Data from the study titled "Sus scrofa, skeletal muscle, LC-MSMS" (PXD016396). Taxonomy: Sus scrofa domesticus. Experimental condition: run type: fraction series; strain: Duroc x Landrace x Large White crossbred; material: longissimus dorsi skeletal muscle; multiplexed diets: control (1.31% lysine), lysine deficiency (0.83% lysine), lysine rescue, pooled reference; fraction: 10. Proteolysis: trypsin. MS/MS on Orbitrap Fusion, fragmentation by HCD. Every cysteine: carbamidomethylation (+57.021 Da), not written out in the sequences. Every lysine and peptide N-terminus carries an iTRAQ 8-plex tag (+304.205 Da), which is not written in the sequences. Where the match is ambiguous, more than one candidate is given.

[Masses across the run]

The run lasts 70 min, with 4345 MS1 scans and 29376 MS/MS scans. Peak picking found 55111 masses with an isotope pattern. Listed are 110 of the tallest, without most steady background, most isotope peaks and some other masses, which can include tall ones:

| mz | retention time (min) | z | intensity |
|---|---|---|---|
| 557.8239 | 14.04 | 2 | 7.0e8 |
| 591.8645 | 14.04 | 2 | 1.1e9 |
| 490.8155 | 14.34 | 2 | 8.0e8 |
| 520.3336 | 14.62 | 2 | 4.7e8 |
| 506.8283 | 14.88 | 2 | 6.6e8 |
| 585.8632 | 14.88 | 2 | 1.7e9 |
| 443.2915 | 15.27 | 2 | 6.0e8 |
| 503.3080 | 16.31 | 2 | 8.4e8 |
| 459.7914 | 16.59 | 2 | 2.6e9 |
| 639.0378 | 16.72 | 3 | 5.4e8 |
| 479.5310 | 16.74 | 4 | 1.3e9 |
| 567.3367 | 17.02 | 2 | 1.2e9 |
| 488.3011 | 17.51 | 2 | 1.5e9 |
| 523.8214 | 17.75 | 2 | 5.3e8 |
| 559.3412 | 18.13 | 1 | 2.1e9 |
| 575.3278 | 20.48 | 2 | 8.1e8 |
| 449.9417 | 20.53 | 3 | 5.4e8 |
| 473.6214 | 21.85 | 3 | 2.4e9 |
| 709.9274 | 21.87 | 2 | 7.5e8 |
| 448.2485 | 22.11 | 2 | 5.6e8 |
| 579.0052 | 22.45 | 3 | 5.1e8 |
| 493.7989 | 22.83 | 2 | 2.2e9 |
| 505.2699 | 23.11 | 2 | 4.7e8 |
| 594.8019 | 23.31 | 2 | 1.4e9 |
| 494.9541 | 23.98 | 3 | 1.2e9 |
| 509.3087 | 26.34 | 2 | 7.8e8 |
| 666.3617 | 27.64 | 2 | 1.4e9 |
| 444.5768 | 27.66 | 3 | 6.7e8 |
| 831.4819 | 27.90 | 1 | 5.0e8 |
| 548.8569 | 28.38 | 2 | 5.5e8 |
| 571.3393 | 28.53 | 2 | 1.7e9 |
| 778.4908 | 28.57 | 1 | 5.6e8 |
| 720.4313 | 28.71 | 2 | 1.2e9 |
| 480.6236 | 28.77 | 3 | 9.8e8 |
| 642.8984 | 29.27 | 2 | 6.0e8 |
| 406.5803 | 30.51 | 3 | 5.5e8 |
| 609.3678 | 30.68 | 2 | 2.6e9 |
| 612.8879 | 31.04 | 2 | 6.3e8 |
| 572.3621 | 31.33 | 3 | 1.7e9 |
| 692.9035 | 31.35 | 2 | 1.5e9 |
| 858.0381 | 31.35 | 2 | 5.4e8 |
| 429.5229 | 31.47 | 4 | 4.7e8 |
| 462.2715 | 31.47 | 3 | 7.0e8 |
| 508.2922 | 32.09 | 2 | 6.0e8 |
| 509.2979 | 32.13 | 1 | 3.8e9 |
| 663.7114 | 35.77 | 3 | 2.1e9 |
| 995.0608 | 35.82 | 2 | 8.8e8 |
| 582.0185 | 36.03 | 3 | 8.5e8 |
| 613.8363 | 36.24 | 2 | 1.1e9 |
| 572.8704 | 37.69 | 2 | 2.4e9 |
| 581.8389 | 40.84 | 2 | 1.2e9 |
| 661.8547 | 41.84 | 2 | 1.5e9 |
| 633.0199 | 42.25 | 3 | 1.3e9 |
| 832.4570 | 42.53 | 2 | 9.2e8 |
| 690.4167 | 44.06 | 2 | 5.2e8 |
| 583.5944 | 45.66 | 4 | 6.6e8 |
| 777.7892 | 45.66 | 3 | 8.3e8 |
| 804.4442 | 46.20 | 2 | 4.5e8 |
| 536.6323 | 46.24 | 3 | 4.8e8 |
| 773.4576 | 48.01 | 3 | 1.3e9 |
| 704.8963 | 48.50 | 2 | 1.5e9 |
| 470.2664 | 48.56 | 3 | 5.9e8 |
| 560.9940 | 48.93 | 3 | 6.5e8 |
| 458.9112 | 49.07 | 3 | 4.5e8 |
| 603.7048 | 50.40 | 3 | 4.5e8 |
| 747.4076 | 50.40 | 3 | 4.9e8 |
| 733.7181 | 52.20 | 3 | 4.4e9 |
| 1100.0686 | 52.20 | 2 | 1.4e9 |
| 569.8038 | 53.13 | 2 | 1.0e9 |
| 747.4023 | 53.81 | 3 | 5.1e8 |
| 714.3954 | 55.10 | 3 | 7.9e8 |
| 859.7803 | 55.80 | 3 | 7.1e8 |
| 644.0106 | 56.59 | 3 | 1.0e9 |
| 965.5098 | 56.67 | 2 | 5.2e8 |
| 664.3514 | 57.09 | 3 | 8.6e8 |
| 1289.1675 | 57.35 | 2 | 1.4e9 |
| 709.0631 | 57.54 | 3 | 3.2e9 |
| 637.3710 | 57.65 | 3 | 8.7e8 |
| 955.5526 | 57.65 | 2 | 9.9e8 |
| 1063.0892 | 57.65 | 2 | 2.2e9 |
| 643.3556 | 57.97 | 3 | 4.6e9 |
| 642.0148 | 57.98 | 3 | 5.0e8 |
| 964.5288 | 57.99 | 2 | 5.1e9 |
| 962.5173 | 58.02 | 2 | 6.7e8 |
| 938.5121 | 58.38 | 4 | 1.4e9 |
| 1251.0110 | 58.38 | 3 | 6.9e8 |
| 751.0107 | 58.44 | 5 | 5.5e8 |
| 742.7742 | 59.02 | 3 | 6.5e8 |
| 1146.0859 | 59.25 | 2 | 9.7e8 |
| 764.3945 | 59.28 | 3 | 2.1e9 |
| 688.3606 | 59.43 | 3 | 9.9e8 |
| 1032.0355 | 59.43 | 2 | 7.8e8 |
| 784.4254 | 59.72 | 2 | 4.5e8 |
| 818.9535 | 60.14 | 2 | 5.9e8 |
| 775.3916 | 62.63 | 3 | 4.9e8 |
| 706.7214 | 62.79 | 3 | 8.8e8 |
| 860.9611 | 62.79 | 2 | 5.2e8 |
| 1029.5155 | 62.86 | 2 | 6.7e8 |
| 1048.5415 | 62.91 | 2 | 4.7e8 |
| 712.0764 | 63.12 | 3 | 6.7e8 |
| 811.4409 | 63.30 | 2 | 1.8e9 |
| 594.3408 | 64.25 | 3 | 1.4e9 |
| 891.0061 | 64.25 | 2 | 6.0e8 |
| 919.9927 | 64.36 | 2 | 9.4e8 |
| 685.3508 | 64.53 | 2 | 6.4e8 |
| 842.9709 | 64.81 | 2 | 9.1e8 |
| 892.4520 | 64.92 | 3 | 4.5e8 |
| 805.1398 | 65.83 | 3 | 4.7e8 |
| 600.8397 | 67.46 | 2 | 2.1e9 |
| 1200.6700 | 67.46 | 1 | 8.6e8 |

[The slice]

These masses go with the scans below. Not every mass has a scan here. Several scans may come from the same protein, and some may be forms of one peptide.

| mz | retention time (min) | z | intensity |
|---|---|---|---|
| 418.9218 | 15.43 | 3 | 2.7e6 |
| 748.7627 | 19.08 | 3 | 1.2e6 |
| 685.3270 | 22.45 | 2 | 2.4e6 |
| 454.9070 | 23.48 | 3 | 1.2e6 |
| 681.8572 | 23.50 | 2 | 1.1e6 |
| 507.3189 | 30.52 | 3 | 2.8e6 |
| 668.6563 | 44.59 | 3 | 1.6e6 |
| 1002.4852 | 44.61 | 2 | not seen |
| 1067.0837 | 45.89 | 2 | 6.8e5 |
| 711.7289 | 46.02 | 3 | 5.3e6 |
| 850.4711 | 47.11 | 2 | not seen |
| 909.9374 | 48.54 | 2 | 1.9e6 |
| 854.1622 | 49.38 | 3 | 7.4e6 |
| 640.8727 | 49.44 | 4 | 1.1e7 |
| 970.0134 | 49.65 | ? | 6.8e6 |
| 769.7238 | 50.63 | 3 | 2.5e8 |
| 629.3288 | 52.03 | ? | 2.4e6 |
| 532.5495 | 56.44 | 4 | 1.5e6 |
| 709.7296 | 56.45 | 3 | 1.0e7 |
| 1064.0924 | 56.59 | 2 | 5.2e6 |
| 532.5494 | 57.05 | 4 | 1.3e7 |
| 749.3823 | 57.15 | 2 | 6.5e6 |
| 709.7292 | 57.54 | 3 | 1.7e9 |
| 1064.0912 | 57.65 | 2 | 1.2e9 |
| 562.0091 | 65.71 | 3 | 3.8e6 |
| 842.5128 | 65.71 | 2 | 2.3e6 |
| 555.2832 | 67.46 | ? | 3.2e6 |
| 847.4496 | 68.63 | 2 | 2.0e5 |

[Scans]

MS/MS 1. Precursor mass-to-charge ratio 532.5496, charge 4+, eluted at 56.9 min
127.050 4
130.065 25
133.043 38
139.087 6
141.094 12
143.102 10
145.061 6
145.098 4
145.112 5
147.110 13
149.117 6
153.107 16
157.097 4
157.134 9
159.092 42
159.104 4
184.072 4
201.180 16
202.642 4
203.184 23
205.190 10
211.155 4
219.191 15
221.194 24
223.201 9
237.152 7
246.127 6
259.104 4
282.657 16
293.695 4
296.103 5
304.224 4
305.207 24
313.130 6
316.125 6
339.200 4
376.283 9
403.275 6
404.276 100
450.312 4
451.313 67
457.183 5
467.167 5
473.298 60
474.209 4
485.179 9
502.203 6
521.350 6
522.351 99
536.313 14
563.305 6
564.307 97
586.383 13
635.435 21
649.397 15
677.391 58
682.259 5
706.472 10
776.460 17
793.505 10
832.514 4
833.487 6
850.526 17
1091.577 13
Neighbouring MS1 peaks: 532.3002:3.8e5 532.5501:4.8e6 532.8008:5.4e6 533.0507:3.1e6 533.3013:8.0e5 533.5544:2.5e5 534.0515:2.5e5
Best candidate: VCIVGSGNWGSAIAK
Confidence: 99%
Marked peaks: 451.313 y1, 522.351 y2, 635.435 y3, 706.472 y4, 793.505 y5, 850.526 y6, 404.276 b1, 564.307 b2, 677.391 b3, 776.460 b4, 833.487 b5, 1091.577 b8, 832.514 y6-H2O, 376.283 a1, 536.313 a2, 649.397 a3, 127.050 int(GS-H2O), 145.061 int(GS), 157.097 int(VG), 259.104 int(SGN), 316.125 int(GSGN), 133.043 imm C(cam), 159.092 imm W

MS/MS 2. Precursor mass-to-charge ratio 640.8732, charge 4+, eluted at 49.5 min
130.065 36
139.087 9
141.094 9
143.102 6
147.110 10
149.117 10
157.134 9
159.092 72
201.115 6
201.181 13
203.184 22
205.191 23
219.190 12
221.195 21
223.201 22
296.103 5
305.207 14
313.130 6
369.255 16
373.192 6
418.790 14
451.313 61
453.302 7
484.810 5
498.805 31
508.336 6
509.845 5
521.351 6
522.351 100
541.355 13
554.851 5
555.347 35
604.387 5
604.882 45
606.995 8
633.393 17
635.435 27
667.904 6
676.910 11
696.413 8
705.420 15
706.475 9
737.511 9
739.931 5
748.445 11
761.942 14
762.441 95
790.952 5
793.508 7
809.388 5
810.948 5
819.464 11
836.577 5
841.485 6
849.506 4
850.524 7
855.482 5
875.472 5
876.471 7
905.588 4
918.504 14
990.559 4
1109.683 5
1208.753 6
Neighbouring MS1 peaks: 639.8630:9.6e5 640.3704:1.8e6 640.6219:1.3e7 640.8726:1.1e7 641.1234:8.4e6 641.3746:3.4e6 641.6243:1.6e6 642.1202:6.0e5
Best candidate: KVCIVGSGNWGSAIAK isolated at M+1
Confidence: 99%
Marked peaks: 451.313 y1, 522.351 y2, 635.435 y3, 706.475 y4, 793.508 y5, 850.524 y6, 737.511 b1, 369.255 b1++, 836.577 b2, 418.790 b2++, 498.805 b3++, 1109.683 b4, 555.347 b4++, 1208.753 b5, 604.882 b5++, 633.393 b6++, 676.910 b7++, 705.420 b8++, 762.441 b9++, 855.482 b10++, 667.904 b7-H2O++, 696.413 b8-H2O++, 875.472 b11-NH3++, 918.504 b12-H2O++, 159.092 imm W

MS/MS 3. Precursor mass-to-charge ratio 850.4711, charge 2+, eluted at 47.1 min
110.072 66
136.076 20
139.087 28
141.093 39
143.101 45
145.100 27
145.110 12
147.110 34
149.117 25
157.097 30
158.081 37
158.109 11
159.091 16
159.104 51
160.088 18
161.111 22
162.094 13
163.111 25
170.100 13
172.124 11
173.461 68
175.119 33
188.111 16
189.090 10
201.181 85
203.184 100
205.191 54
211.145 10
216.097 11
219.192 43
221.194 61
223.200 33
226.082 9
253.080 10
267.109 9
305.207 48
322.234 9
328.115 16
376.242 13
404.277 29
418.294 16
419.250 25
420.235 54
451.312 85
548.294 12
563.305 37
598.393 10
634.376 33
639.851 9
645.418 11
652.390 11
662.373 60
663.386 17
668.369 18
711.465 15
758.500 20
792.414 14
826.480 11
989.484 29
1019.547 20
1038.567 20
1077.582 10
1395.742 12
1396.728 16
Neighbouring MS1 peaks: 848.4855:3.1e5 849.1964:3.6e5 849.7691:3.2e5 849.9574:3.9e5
Best candidate: NSGVPDDIFK
Confidence: 99%
Marked peaks: 451.312 y1, 598.393 y2, 711.465 y3, 826.480 y4, 1038.567 y6, 419.250 b1, 563.305 b3, 662.373 b4, 989.484 b7, 634.376 a4

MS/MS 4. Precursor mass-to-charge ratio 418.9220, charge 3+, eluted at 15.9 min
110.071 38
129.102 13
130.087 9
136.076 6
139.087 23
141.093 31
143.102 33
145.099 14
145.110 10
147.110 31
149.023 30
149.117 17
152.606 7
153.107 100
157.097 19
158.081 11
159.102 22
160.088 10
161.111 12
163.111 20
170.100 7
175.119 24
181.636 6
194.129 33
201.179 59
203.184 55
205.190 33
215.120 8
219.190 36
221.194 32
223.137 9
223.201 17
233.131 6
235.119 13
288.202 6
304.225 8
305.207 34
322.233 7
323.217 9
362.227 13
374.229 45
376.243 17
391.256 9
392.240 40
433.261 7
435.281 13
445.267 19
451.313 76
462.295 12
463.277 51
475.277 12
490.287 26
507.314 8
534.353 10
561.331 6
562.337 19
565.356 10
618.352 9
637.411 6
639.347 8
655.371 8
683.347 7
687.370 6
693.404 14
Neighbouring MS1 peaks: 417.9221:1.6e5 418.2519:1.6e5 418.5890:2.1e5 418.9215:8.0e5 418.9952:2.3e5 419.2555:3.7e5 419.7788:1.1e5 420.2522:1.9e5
Best candidate: no reliable match

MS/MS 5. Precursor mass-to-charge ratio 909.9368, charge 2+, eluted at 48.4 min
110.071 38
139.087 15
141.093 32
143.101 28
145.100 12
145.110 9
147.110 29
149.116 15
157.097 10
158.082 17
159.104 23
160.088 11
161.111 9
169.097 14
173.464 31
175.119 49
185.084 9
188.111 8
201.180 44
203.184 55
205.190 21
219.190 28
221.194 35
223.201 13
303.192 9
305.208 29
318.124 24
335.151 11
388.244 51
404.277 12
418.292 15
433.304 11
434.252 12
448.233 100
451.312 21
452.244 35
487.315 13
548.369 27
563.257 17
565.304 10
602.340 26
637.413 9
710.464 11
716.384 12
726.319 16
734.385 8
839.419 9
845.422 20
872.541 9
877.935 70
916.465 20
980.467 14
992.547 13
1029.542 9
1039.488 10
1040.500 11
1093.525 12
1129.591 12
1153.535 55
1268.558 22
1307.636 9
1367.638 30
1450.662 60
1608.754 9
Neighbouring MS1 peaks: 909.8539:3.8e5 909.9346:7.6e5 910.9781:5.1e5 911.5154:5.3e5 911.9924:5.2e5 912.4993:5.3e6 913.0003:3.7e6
Best candidate: unidentified

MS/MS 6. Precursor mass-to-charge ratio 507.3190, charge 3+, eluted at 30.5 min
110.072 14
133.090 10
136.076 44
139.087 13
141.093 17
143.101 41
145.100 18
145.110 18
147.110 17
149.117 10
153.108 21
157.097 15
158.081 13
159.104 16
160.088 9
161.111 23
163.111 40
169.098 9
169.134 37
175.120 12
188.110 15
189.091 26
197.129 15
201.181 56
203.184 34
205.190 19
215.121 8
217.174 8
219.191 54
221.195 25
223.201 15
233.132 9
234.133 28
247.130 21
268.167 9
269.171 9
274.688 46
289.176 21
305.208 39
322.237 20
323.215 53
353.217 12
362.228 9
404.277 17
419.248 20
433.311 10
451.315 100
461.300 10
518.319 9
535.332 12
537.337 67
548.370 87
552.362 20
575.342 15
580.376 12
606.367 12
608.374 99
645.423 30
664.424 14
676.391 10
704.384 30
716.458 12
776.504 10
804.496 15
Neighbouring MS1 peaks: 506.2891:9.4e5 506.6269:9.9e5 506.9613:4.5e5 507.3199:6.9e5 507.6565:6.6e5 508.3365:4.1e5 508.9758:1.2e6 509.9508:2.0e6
Best candidate: none found

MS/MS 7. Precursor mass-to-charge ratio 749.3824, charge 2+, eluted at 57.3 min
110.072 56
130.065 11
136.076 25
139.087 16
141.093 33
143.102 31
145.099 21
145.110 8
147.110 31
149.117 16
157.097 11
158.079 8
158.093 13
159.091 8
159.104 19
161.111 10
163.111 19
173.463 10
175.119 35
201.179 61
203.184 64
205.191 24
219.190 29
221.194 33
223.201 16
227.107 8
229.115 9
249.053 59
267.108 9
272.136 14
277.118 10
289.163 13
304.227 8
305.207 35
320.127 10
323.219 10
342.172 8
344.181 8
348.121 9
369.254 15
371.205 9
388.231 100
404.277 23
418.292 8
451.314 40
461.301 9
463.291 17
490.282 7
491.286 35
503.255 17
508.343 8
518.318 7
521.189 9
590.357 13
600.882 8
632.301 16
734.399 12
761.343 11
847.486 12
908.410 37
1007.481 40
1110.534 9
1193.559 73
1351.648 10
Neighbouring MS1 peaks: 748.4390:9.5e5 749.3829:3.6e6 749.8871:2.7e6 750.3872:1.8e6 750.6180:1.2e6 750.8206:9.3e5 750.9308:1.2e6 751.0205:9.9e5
Best candidate: WVFEEDVGGR
Confidence: 99%
Marked peaks: 175.119 y1, 289.163 y3, 388.231 y4, 503.255 y5, 632.301 y6, 761.343 y7, 908.410 y8, 1007.481 y9, 491.286 b1, 590.357 b2, 1110.534 b6, 158.093 y1-NH3, 272.136 y3-NH3, 371.205 y4-NH3, 463.291 a1, 521.189 int(FEED), 159.091 imm W

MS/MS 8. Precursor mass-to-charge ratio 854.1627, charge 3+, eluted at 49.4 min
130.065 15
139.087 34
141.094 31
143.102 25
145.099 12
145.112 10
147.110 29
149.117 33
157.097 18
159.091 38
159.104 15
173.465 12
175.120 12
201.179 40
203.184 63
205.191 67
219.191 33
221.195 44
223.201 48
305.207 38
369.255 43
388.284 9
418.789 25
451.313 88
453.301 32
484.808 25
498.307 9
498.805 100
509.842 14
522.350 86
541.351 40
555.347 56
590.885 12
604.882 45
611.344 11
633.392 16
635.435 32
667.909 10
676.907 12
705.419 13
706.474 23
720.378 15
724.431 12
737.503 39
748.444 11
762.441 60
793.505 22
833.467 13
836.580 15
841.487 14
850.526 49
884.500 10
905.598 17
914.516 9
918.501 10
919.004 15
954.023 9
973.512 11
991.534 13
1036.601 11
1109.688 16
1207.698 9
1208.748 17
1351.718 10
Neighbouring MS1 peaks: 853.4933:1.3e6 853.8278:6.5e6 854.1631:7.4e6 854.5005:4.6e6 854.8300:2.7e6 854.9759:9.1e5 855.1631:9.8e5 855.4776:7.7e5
Best candidate: KVCIVGSGNWGSAIAK isolated at M+1
Confidence: 99%
Marked peaks: 451.313 y1, 522.350 y2, 635.435 y3, 706.474 y4, 793.505 y5, 850.526 y6, 1036.601 y7, 1351.718 y11, 737.503 b1, 369.255 b1++, 836.580 b2, 418.789 b2++, 498.805 b3++, 1109.688 b4, 555.347 b4++, 1208.748 b5, 604.882 b5++, 633.392 b6++, 676.907 b7++, 705.419 b8++, 762.441 b9++, 667.909 b7-H2O++, 918.501 b12-H2O++, 954.023 b13-H2O++, 157.097 int(VG), 159.091 imm W, 919.004 b12-H2O++ M+1

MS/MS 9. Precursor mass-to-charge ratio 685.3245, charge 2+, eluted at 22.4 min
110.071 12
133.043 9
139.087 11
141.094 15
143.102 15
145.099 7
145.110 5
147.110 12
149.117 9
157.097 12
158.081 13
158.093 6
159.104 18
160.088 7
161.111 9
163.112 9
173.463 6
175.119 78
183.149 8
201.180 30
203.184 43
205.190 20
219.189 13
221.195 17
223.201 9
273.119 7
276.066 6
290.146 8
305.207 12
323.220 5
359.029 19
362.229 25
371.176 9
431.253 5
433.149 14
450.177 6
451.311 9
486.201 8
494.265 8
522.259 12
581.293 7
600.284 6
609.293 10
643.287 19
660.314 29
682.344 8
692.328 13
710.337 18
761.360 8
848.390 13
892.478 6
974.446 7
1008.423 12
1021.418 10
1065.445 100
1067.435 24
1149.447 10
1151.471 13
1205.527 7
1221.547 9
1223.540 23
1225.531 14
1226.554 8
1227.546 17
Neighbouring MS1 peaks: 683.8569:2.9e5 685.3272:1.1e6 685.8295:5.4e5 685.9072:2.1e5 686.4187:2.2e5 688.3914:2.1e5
Best candidate: GCSTPLCDR
Confidence: 99%
Marked peaks: 175.119 y1, 290.146 y2, 450.177 y3, 660.314 y5, 761.360 y6, 848.390 y7, 1008.423 y8, 362.229 b1, 522.259 b2, 609.293 b3, 710.337 b4, 158.093 y1-NH3, 273.119 y2-NH3, 433.149 y3-NH3, 643.287 y5-NH3, 692.328 b4-H2O, 494.265 a2, 581.293 a3, 682.344 a4, 371.176 int(PLC), 486.201 int(PLCD), 133.043 imm C(cam)

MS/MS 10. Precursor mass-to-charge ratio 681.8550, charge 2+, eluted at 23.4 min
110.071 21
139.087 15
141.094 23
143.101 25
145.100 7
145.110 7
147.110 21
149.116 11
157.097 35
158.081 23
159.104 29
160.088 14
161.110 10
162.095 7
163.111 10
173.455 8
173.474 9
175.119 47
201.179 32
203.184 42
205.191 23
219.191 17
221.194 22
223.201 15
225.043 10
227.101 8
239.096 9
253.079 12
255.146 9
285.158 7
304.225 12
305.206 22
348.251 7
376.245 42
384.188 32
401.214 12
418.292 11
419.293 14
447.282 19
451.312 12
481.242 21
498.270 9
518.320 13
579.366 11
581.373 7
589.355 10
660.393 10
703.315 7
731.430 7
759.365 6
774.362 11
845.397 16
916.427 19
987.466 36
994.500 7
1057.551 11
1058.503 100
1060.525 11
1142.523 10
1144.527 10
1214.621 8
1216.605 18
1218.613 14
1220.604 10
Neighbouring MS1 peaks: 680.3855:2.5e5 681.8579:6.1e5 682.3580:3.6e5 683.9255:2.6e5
Best candidate: AAAAAACAPER
Confidence: 99%
Marked peaks: 175.119 y1, 401.214 y3, 703.315 y6, 774.362 y7, 845.397 y8, 916.427 y9, 987.466 y10, 376.245 b1, 447.282 b2, 518.320 b3, 589.355 b4, 660.393 b5, 731.430 b6, 384.188 y3-NH3, 348.251 a1, 419.293 a2

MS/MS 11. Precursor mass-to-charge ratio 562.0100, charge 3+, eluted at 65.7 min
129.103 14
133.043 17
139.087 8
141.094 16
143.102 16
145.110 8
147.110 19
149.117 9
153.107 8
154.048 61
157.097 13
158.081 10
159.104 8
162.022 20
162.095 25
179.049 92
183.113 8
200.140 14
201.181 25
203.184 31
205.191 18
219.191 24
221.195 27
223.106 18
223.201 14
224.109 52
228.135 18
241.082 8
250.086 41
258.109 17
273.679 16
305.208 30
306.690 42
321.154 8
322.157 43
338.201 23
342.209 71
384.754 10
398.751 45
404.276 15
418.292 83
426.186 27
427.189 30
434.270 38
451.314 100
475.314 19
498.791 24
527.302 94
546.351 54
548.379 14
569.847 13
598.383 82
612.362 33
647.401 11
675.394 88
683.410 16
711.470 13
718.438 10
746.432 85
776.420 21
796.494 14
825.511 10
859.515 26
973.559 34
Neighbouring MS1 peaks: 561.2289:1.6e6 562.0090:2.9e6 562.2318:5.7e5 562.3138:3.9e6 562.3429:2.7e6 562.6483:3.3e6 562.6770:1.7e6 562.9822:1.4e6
Best candidate: LQEALNLFK
Confidence: 99%
Marked peaks: 451.314 y1, 598.383 y2, 711.470 y3, 825.511 y4, 569.847 y7++, 418.292 b1, 546.351 b2, 675.394 b3, 746.432 b4, 859.515 b5, 973.559 b6, 647.401 a3, 718.438 a4

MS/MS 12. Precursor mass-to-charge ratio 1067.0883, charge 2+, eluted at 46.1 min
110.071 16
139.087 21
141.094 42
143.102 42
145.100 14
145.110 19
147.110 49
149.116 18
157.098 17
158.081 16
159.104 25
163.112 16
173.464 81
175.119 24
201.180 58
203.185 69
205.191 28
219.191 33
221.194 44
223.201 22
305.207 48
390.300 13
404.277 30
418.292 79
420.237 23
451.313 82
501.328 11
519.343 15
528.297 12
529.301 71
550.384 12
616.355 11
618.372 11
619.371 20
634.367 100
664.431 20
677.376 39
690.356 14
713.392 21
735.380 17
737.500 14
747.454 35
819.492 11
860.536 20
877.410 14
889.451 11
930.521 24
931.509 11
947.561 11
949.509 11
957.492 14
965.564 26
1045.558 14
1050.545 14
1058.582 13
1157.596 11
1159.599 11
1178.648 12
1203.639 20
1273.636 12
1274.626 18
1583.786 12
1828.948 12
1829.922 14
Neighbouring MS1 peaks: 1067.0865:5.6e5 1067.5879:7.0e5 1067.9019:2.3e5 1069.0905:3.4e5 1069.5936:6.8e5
Best candidate: LTDIINNDHENVK
Confidence: 99%
Marked peaks: 451.313 y1, 550.384 y2, 664.431 y3, 930.521 y5, 1045.558 y6, 1159.599 y7, 1273.636 y8, 418.292 b1, 519.343 b2, 634.367 b3, 747.454 b4, 860.536 b5, 1203.639 b8, 735.380 b10++, 1583.786 b11, 501.328 b2-H2O, 616.355 b3-H2O, 390.300 a1, 1058.582 parent-NH3++, 110.071 imm H

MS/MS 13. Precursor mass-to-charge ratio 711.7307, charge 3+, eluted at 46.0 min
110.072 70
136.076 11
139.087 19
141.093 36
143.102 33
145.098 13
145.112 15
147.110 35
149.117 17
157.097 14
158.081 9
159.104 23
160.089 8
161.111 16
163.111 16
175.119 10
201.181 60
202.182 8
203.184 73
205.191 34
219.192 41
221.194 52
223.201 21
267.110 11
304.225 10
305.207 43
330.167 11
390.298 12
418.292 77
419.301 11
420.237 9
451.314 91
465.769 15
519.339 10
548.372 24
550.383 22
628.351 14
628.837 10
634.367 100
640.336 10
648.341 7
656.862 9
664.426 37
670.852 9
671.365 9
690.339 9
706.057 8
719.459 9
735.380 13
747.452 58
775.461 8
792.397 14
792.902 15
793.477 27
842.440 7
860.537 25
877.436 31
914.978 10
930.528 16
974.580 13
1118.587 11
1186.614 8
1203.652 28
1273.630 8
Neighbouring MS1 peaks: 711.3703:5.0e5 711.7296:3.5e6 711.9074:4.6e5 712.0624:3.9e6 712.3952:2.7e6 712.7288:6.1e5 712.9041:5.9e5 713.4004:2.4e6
The same neutral mass as scan 12, at another charge and at about the same time. The peaks in common include scan 12's b5, b8, b10++, y1, y2, y3, y5 and y8.
Best candidate: LTDIINNDHENVK
Confidence: 99%
Marked peaks: 451.314 y1, 550.383 y2, 664.426 y3, 793.477 y4, 930.528 y5, 465.769 y5++, 1273.630 y8, 418.292 b1, 519.339 b2, 634.367 b3, 747.452 b4, 860.537 b5, 974.580 b6, 1203.652 b8, 670.852 b9++, 735.380 b10++, 792.397 b11++, 775.461 y4-H2O, 1186.614 b8-NH3, 390.298 a1, 719.459 a4, 706.057 parent-NH3+++, 267.110 int(HE), 330.167 int(TDI), 110.072 imm H, 792.902 b11++ M+1

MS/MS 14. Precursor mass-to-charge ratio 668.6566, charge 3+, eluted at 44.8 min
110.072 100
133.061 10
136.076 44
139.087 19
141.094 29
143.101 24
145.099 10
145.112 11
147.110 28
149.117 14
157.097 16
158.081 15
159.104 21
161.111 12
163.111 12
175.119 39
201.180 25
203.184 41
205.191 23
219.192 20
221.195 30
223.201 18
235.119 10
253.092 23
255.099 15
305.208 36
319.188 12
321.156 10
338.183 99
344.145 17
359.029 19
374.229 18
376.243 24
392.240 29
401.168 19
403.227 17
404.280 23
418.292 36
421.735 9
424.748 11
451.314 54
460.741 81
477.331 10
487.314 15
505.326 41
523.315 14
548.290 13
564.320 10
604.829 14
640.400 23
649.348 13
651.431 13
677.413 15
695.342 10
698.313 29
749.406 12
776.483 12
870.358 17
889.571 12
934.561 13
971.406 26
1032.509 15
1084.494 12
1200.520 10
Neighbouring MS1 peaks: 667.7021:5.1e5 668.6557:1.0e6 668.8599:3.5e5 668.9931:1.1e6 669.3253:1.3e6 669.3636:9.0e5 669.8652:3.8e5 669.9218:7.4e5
Best candidate: SLYHDITGDTSGDYR
Confidence: 99%
Marked peaks: 175.119 y1, 338.183 y2, 698.313 y6, 870.358 y8, 971.406 y9, 1084.494 y10, 392.240 b1, 505.326 b2, 403.227 b4++, 460.741 b5++, 321.156 y2-NH3, 487.314 b2-H2O, 695.342 b10-H2O++, 477.331 a2, 640.400 a3, 253.092 int(HD), 110.072 imm H, 136.076 imm Y

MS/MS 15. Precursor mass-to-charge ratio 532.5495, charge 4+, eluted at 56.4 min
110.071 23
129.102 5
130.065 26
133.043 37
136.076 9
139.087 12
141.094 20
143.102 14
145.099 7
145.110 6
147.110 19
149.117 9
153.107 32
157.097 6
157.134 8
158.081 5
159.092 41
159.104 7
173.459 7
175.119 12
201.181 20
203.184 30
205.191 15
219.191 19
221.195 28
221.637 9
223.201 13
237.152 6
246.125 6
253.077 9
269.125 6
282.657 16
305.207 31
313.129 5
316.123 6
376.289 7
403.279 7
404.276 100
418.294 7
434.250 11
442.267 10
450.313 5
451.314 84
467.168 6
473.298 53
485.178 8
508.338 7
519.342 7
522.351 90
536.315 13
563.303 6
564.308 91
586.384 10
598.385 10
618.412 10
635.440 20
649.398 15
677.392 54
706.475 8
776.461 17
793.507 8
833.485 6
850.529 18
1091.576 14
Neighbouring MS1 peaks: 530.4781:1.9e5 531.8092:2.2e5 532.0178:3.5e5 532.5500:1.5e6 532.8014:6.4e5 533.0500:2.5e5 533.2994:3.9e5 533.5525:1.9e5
Same precursor as scan 1. Recurring here: that scan's b5, b8, y1, y2, y3, y4, y5 and y6.
Best candidate: VCIVGSGNWGSAIAK
Confidence: 99%
Marked peaks: 451.314 y1, 522.351 y2, 635.440 y3, 706.475 y4, 793.507 y5, 850.529 y6, 404.276 b1, 564.308 b2, 677.392 b3, 776.461 b4, 833.485 b5, 1091.576 b8, 618.412 y3-NH3, 376.289 a1, 536.315 a2, 649.398 a3, 129.102 int(VG-CO), 157.097 int(VG), 316.123 int(GSGN), 133.043 imm C(cam), 159.092 imm W

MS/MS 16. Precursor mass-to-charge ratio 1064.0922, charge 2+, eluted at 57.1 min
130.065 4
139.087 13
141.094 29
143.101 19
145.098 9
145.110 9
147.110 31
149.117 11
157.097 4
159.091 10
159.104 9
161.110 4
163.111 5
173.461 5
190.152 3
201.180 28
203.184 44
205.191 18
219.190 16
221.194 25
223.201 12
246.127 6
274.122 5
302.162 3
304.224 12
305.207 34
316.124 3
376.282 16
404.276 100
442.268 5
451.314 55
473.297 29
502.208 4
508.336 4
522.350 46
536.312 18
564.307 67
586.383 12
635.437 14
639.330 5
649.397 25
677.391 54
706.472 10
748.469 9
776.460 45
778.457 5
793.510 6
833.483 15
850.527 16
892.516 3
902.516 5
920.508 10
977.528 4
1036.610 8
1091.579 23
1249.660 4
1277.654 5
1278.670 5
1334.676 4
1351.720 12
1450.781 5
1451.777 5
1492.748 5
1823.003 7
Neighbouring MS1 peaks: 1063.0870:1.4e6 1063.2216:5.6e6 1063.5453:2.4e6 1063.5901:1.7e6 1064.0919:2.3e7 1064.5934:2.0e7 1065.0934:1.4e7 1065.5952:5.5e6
The same neutral mass as scan 1, at another charge and at about the same time. Recurring here: that scan's b5, b8, y1, y2, y3, y4, y5 and y6.
Best candidate: VCIVGSGNWGSAIAK
Confidence: 99%
Marked peaks: 451.314 y1, 522.350 y2, 635.437 y3, 706.472 y4, 793.510 y5, 850.527 y6, 1036.610 y7, 1351.720 y11, 1450.781 y12, 404.276 b1, 564.307 b2, 677.391 b3, 776.460 b4, 833.483 b5, 920.508 b6, 977.528 b7, 1091.579 b8, 1277.654 b9, 1334.676 b10, 1492.748 b12, 639.330 y10-NH3++, 902.516 b6-H2O, 376.282 a1, 536.312 a2, 649.397 a3, 748.469 a4, 892.516 a6, 1249.660 a9, 157.097 int(VG), 246.127 int(CI-CO), 274.122 int(CI), 316.124 int(GSGN), 159.091 imm W, 1451.777 y12 M+1

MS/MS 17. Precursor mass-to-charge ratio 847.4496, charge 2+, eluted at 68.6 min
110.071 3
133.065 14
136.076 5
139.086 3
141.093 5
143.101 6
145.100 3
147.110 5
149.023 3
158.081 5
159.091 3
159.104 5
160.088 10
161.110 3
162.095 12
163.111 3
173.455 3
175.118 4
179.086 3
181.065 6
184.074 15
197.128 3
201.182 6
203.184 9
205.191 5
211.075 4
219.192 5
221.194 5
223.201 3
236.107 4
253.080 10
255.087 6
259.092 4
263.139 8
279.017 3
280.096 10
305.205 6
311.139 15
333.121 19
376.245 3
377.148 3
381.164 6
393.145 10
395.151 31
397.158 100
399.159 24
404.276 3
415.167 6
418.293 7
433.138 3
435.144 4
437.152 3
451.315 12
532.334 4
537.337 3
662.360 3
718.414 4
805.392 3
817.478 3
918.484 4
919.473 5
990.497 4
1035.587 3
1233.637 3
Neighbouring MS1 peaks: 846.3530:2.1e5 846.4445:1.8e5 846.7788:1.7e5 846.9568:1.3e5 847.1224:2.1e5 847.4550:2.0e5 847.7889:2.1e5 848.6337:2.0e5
Best candidate: unassigned

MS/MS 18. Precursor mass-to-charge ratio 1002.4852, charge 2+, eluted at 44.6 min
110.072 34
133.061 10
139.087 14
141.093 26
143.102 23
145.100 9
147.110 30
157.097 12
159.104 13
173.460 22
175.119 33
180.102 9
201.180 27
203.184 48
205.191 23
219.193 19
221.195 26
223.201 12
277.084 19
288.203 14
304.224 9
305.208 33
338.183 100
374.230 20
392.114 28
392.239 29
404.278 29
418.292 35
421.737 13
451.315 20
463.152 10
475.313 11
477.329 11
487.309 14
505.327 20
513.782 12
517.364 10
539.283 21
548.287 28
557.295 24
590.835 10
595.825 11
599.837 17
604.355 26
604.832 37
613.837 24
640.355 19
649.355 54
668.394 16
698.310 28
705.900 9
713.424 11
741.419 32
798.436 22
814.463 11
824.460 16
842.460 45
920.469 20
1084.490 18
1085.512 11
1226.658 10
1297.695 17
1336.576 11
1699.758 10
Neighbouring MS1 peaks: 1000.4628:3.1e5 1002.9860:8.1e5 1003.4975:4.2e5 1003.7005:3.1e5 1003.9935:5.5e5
Same neutral mass as scan 14, in a different charge state and at about the same time. Recurring here: scan 14's b1, b2, y1, y2, y6 and y10.
Best candidate: SLYHDITGDTSGDYR
Confidence: 99%
Marked peaks: 175.119 y1, 338.183 y2, 698.310 y6, 1084.490 y10, 1336.576 y12, 392.239 b1, 505.327 b2, 668.394 b3, 920.469 b5, 477.329 a2, 110.072 imm H

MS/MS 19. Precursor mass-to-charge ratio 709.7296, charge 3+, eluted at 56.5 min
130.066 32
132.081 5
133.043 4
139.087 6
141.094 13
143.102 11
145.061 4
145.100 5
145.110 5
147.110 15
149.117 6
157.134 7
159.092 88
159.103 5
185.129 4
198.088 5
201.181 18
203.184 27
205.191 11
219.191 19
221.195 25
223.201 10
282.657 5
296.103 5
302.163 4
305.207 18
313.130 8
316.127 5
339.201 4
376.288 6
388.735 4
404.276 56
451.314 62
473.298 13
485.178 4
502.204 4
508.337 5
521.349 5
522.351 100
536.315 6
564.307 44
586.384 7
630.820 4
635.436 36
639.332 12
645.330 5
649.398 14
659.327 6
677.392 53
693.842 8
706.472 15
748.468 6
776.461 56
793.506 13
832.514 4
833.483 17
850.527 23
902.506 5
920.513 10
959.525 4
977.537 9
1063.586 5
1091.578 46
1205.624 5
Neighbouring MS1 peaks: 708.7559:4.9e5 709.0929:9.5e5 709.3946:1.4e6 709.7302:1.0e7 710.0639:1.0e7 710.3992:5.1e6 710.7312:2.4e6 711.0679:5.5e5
Same neutral mass as scan 15, at another charge and at about the same time. The peaks in common include that scan's b5, b8, y1, y2, y3, y4, y5 and y6.
Best candidate: VCIVGSGNWGSAIAK
Confidence: 99%
Marked peaks: 451.314 y1, 522.351 y2, 635.436 y3, 706.472 y4, 793.506 y5, 850.527 y6, 404.276 b1, 564.307 b2, 677.392 b3, 776.461 b4, 833.483 b5, 920.513 b6, 977.537 b7, 1091.578 b8, 832.514 y6-H2O, 639.332 y10-NH3++, 902.506 b6-H2O, 959.525 b7-H2O, 376.288 a1, 536.315 a2, 649.398 a3, 748.468 a4, 1063.586 a8, 145.061 int(GS), 157.134 int(AI-CO), 185.129 int(AI), 133.043 imm C(cam), 159.092 imm W

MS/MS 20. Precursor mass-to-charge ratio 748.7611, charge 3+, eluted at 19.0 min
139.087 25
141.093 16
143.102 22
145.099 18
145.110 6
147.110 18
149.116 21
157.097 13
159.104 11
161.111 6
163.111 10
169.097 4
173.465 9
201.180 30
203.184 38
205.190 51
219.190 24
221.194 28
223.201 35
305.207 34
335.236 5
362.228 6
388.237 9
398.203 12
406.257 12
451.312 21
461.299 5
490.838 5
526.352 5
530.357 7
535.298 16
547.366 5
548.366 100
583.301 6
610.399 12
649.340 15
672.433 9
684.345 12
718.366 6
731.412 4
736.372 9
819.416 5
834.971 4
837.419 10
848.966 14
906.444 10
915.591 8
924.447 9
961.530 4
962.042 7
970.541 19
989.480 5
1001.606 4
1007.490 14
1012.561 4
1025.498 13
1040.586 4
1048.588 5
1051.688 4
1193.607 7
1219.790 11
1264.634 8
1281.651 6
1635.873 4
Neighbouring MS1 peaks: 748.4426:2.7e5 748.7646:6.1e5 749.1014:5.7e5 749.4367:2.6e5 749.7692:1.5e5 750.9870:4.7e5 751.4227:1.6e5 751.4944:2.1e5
Best candidate: TENSTSTPAAKPK
Confidence: 99%
Marked peaks: 451.312 y1, 548.366 y2, 490.838 y3++, 1051.688 y4, 526.352 y4++, 1219.790 y6, 610.399 y6++, 406.257 b1, 535.298 b2, 649.340 b3, 736.372 b4, 837.419 b5, 924.447 b6, 1025.498 b7, 1264.634 b10, 848.966 b11++, 530.357 y2-H2O, 718.366 b4-H2O, 819.416 b5-H2O, 906.444 b6-H2O, 1007.490 b7-H2O, 672.433 int(PAAK)

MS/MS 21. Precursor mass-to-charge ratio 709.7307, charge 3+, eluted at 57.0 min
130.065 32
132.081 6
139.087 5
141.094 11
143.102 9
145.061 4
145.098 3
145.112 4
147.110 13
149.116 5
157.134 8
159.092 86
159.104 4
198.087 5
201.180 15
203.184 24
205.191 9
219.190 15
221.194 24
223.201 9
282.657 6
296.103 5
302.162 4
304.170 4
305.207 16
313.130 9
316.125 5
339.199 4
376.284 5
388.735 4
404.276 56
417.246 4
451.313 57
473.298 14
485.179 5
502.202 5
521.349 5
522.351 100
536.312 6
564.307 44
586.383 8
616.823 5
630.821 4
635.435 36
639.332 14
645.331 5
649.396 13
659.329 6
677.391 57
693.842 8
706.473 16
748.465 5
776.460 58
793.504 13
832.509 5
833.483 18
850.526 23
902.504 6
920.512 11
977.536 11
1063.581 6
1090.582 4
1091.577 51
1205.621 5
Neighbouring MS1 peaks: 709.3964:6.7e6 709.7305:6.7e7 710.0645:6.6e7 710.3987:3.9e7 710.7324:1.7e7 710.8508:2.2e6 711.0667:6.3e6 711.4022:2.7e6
The same neutral mass as scan 16, at another charge and at about the same time. Shared peaks include scan 16's b7, b8, y1, y2, y3, y4, y5 and y6.
Best candidate: VCIVGSGNWGSAIAK
Confidence: 99%
Marked peaks: 451.313 y1, 522.351 y2, 635.435 y3, 706.473 y4, 793.504 y5, 850.526 y6, 404.276 b1, 564.307 b2, 677.391 b3, 776.460 b4, 833.483 b5, 920.512 b6, 977.536 b7, 1091.577 b8, 832.509 y6-H2O, 902.504 b6-H2O, 376.284 a1, 536.312 a2, 649.396 a3, 748.465 a4, 1063.581 a8, 145.061 int(GS), 316.125 int(GSGN), 159.092 imm W

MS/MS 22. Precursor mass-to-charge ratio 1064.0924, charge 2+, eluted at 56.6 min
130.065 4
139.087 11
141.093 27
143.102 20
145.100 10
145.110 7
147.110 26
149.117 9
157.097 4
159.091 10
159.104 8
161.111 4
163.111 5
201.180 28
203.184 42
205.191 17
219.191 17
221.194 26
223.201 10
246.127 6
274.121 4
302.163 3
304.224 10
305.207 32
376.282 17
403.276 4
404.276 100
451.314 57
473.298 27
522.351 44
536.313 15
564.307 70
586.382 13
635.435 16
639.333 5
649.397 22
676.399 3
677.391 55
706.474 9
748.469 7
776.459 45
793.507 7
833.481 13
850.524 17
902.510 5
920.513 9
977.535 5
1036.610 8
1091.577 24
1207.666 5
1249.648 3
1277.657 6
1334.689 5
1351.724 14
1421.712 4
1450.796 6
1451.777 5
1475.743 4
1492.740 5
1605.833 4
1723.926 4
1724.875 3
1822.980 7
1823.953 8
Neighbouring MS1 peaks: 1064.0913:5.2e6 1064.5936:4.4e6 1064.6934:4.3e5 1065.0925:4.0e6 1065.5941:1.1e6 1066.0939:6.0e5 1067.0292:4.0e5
The same neutral mass as scan 21, in a different charge state and at about the same time. Recurring here: that scan's b7, b8, y1, y2, y3, y4, y5 and y6.
Best candidate: VCIVGSGNWGSAIAK
Confidence: 99%
Marked peaks: 451.314 y1, 522.351 y2, 635.435 y3, 706.474 y4, 793.507 y5, 850.524 y6, 1036.610 y7, 1207.666 y9, 1351.724 y11, 1450.796 y12, 1723.926 y14, 404.276 b1, 564.307 b2, 677.391 b3, 776.459 b4, 833.481 b5, 920.513 b6, 977.535 b7, 1091.577 b8, 1277.657 b9, 1334.689 b10, 1421.712 b11, 1492.740 b12, 1605.833 b13, 639.333 y10-NH3++, 902.510 b6-H2O, 1475.743 b12-NH3, 376.282 a1, 536.313 a2, 649.397 a3, 748.469 a4, 157.097 int(VG), 246.127 int(CI-CO), 274.121 int(CI), 159.091 imm W

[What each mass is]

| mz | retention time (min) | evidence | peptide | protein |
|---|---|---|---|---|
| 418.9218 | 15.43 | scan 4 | no label | - |
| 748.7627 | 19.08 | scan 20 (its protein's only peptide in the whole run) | TENSTSTPAAKPK | H1-0 (rests on one peptide) |
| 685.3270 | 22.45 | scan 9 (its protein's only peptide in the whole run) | GCSTPLCDR | ACSL3 (rests on one peptide) |
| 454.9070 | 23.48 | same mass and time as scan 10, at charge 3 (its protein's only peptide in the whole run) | AAAAAACAPER | 17S U2 SnRNP complex component HTATSF1 (A0A480PH82) (rests on one peptide) |
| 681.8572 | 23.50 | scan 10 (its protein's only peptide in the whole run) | AAAAAACAPER | 17S U2 SnRNP complex component HTATSF1 (A0A480PH82) (rests on one peptide) |
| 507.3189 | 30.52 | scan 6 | no label | - |
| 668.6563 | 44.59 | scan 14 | SLYHDITGDTSGDYR | Annexin (A0A480XZU6) |
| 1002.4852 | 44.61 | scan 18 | SLYHDITGDTSGDYR | Annexin (A0A480XZU6) |
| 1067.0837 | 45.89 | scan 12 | LTDIINNDHENVK | a variant or close relative of Glycerol-3-phosphate dehydrogenase [NAD(+)] (A0A8D1GPN9) |
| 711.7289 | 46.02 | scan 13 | LTDIINNDHENVK | a variant or close relative of Glycerol-3-phosphate dehydrogenase [NAD(+)] (A0A8D1GPN9) |
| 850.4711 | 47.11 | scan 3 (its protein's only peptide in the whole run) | NSGVPDDIFK | FLII (rests on one peptide) |
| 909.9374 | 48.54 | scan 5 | no label | - |
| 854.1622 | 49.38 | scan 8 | KVCIVGSGNWGSAIAK isolated at M+1 | Glycerol-3-phosphate dehydrogenase [NAD(+)] (A0A8D1GPN9) |
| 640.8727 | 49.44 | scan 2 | KVCIVGSGNWGSAIAK isolated at M+1 | Glycerol-3-phosphate dehydrogenase [NAD(+)] (A0A8D1GPN9) |
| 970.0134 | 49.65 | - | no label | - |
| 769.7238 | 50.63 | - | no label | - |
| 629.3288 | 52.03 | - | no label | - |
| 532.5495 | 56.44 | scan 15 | VCIVGSGNWGSAIAK | Glycerol-3-phosphate dehydrogenase [NAD(+)] (A0A8D1GPN9) |
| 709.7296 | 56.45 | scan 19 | VCIVGSGNWGSAIAK | Glycerol-3-phosphate dehydrogenase [NAD(+)] (A0A8D1GPN9) |
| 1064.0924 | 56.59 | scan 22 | VCIVGSGNWGSAIAK | Glycerol-3-phosphate dehydrogenase [NAD(+)] (A0A8D1GPN9) |
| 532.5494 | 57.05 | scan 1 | VCIVGSGNWGSAIAK | Glycerol-3-phosphate dehydrogenase [NAD(+)] (A0A8D1GPN9) |
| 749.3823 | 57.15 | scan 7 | WVFEEDVGGR | Glycerol-3-phosphate dehydrogenase [NAD(+)] (A0A8D1GPN9) |
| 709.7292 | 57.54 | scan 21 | VCIVGSGNWGSAIAK | Glycerol-3-phosphate dehydrogenase [NAD(+)] (A0A8D1GPN9) |
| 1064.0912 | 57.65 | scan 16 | VCIVGSGNWGSAIAK | Glycerol-3-phosphate dehydrogenase [NAD(+)] (A0A8D1GPN9) |
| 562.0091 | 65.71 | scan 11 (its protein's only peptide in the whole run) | LQEALNLFK | GNAS (rests on one peptide) |
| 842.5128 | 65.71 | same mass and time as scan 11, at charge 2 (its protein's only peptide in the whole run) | LQEALNLFK | GNAS (rests on one peptide) |
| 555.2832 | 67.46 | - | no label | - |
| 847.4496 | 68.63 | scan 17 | no label | - |

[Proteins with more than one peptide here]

- Scans 1, 2, 7, 8, 12, 13, 15, 16, 19, 21 and 22: 4 peptides of Glycerol-3-phosphate dehydrogenase [NAD(+)] (A0A8D1GPN9) or of its close relatives.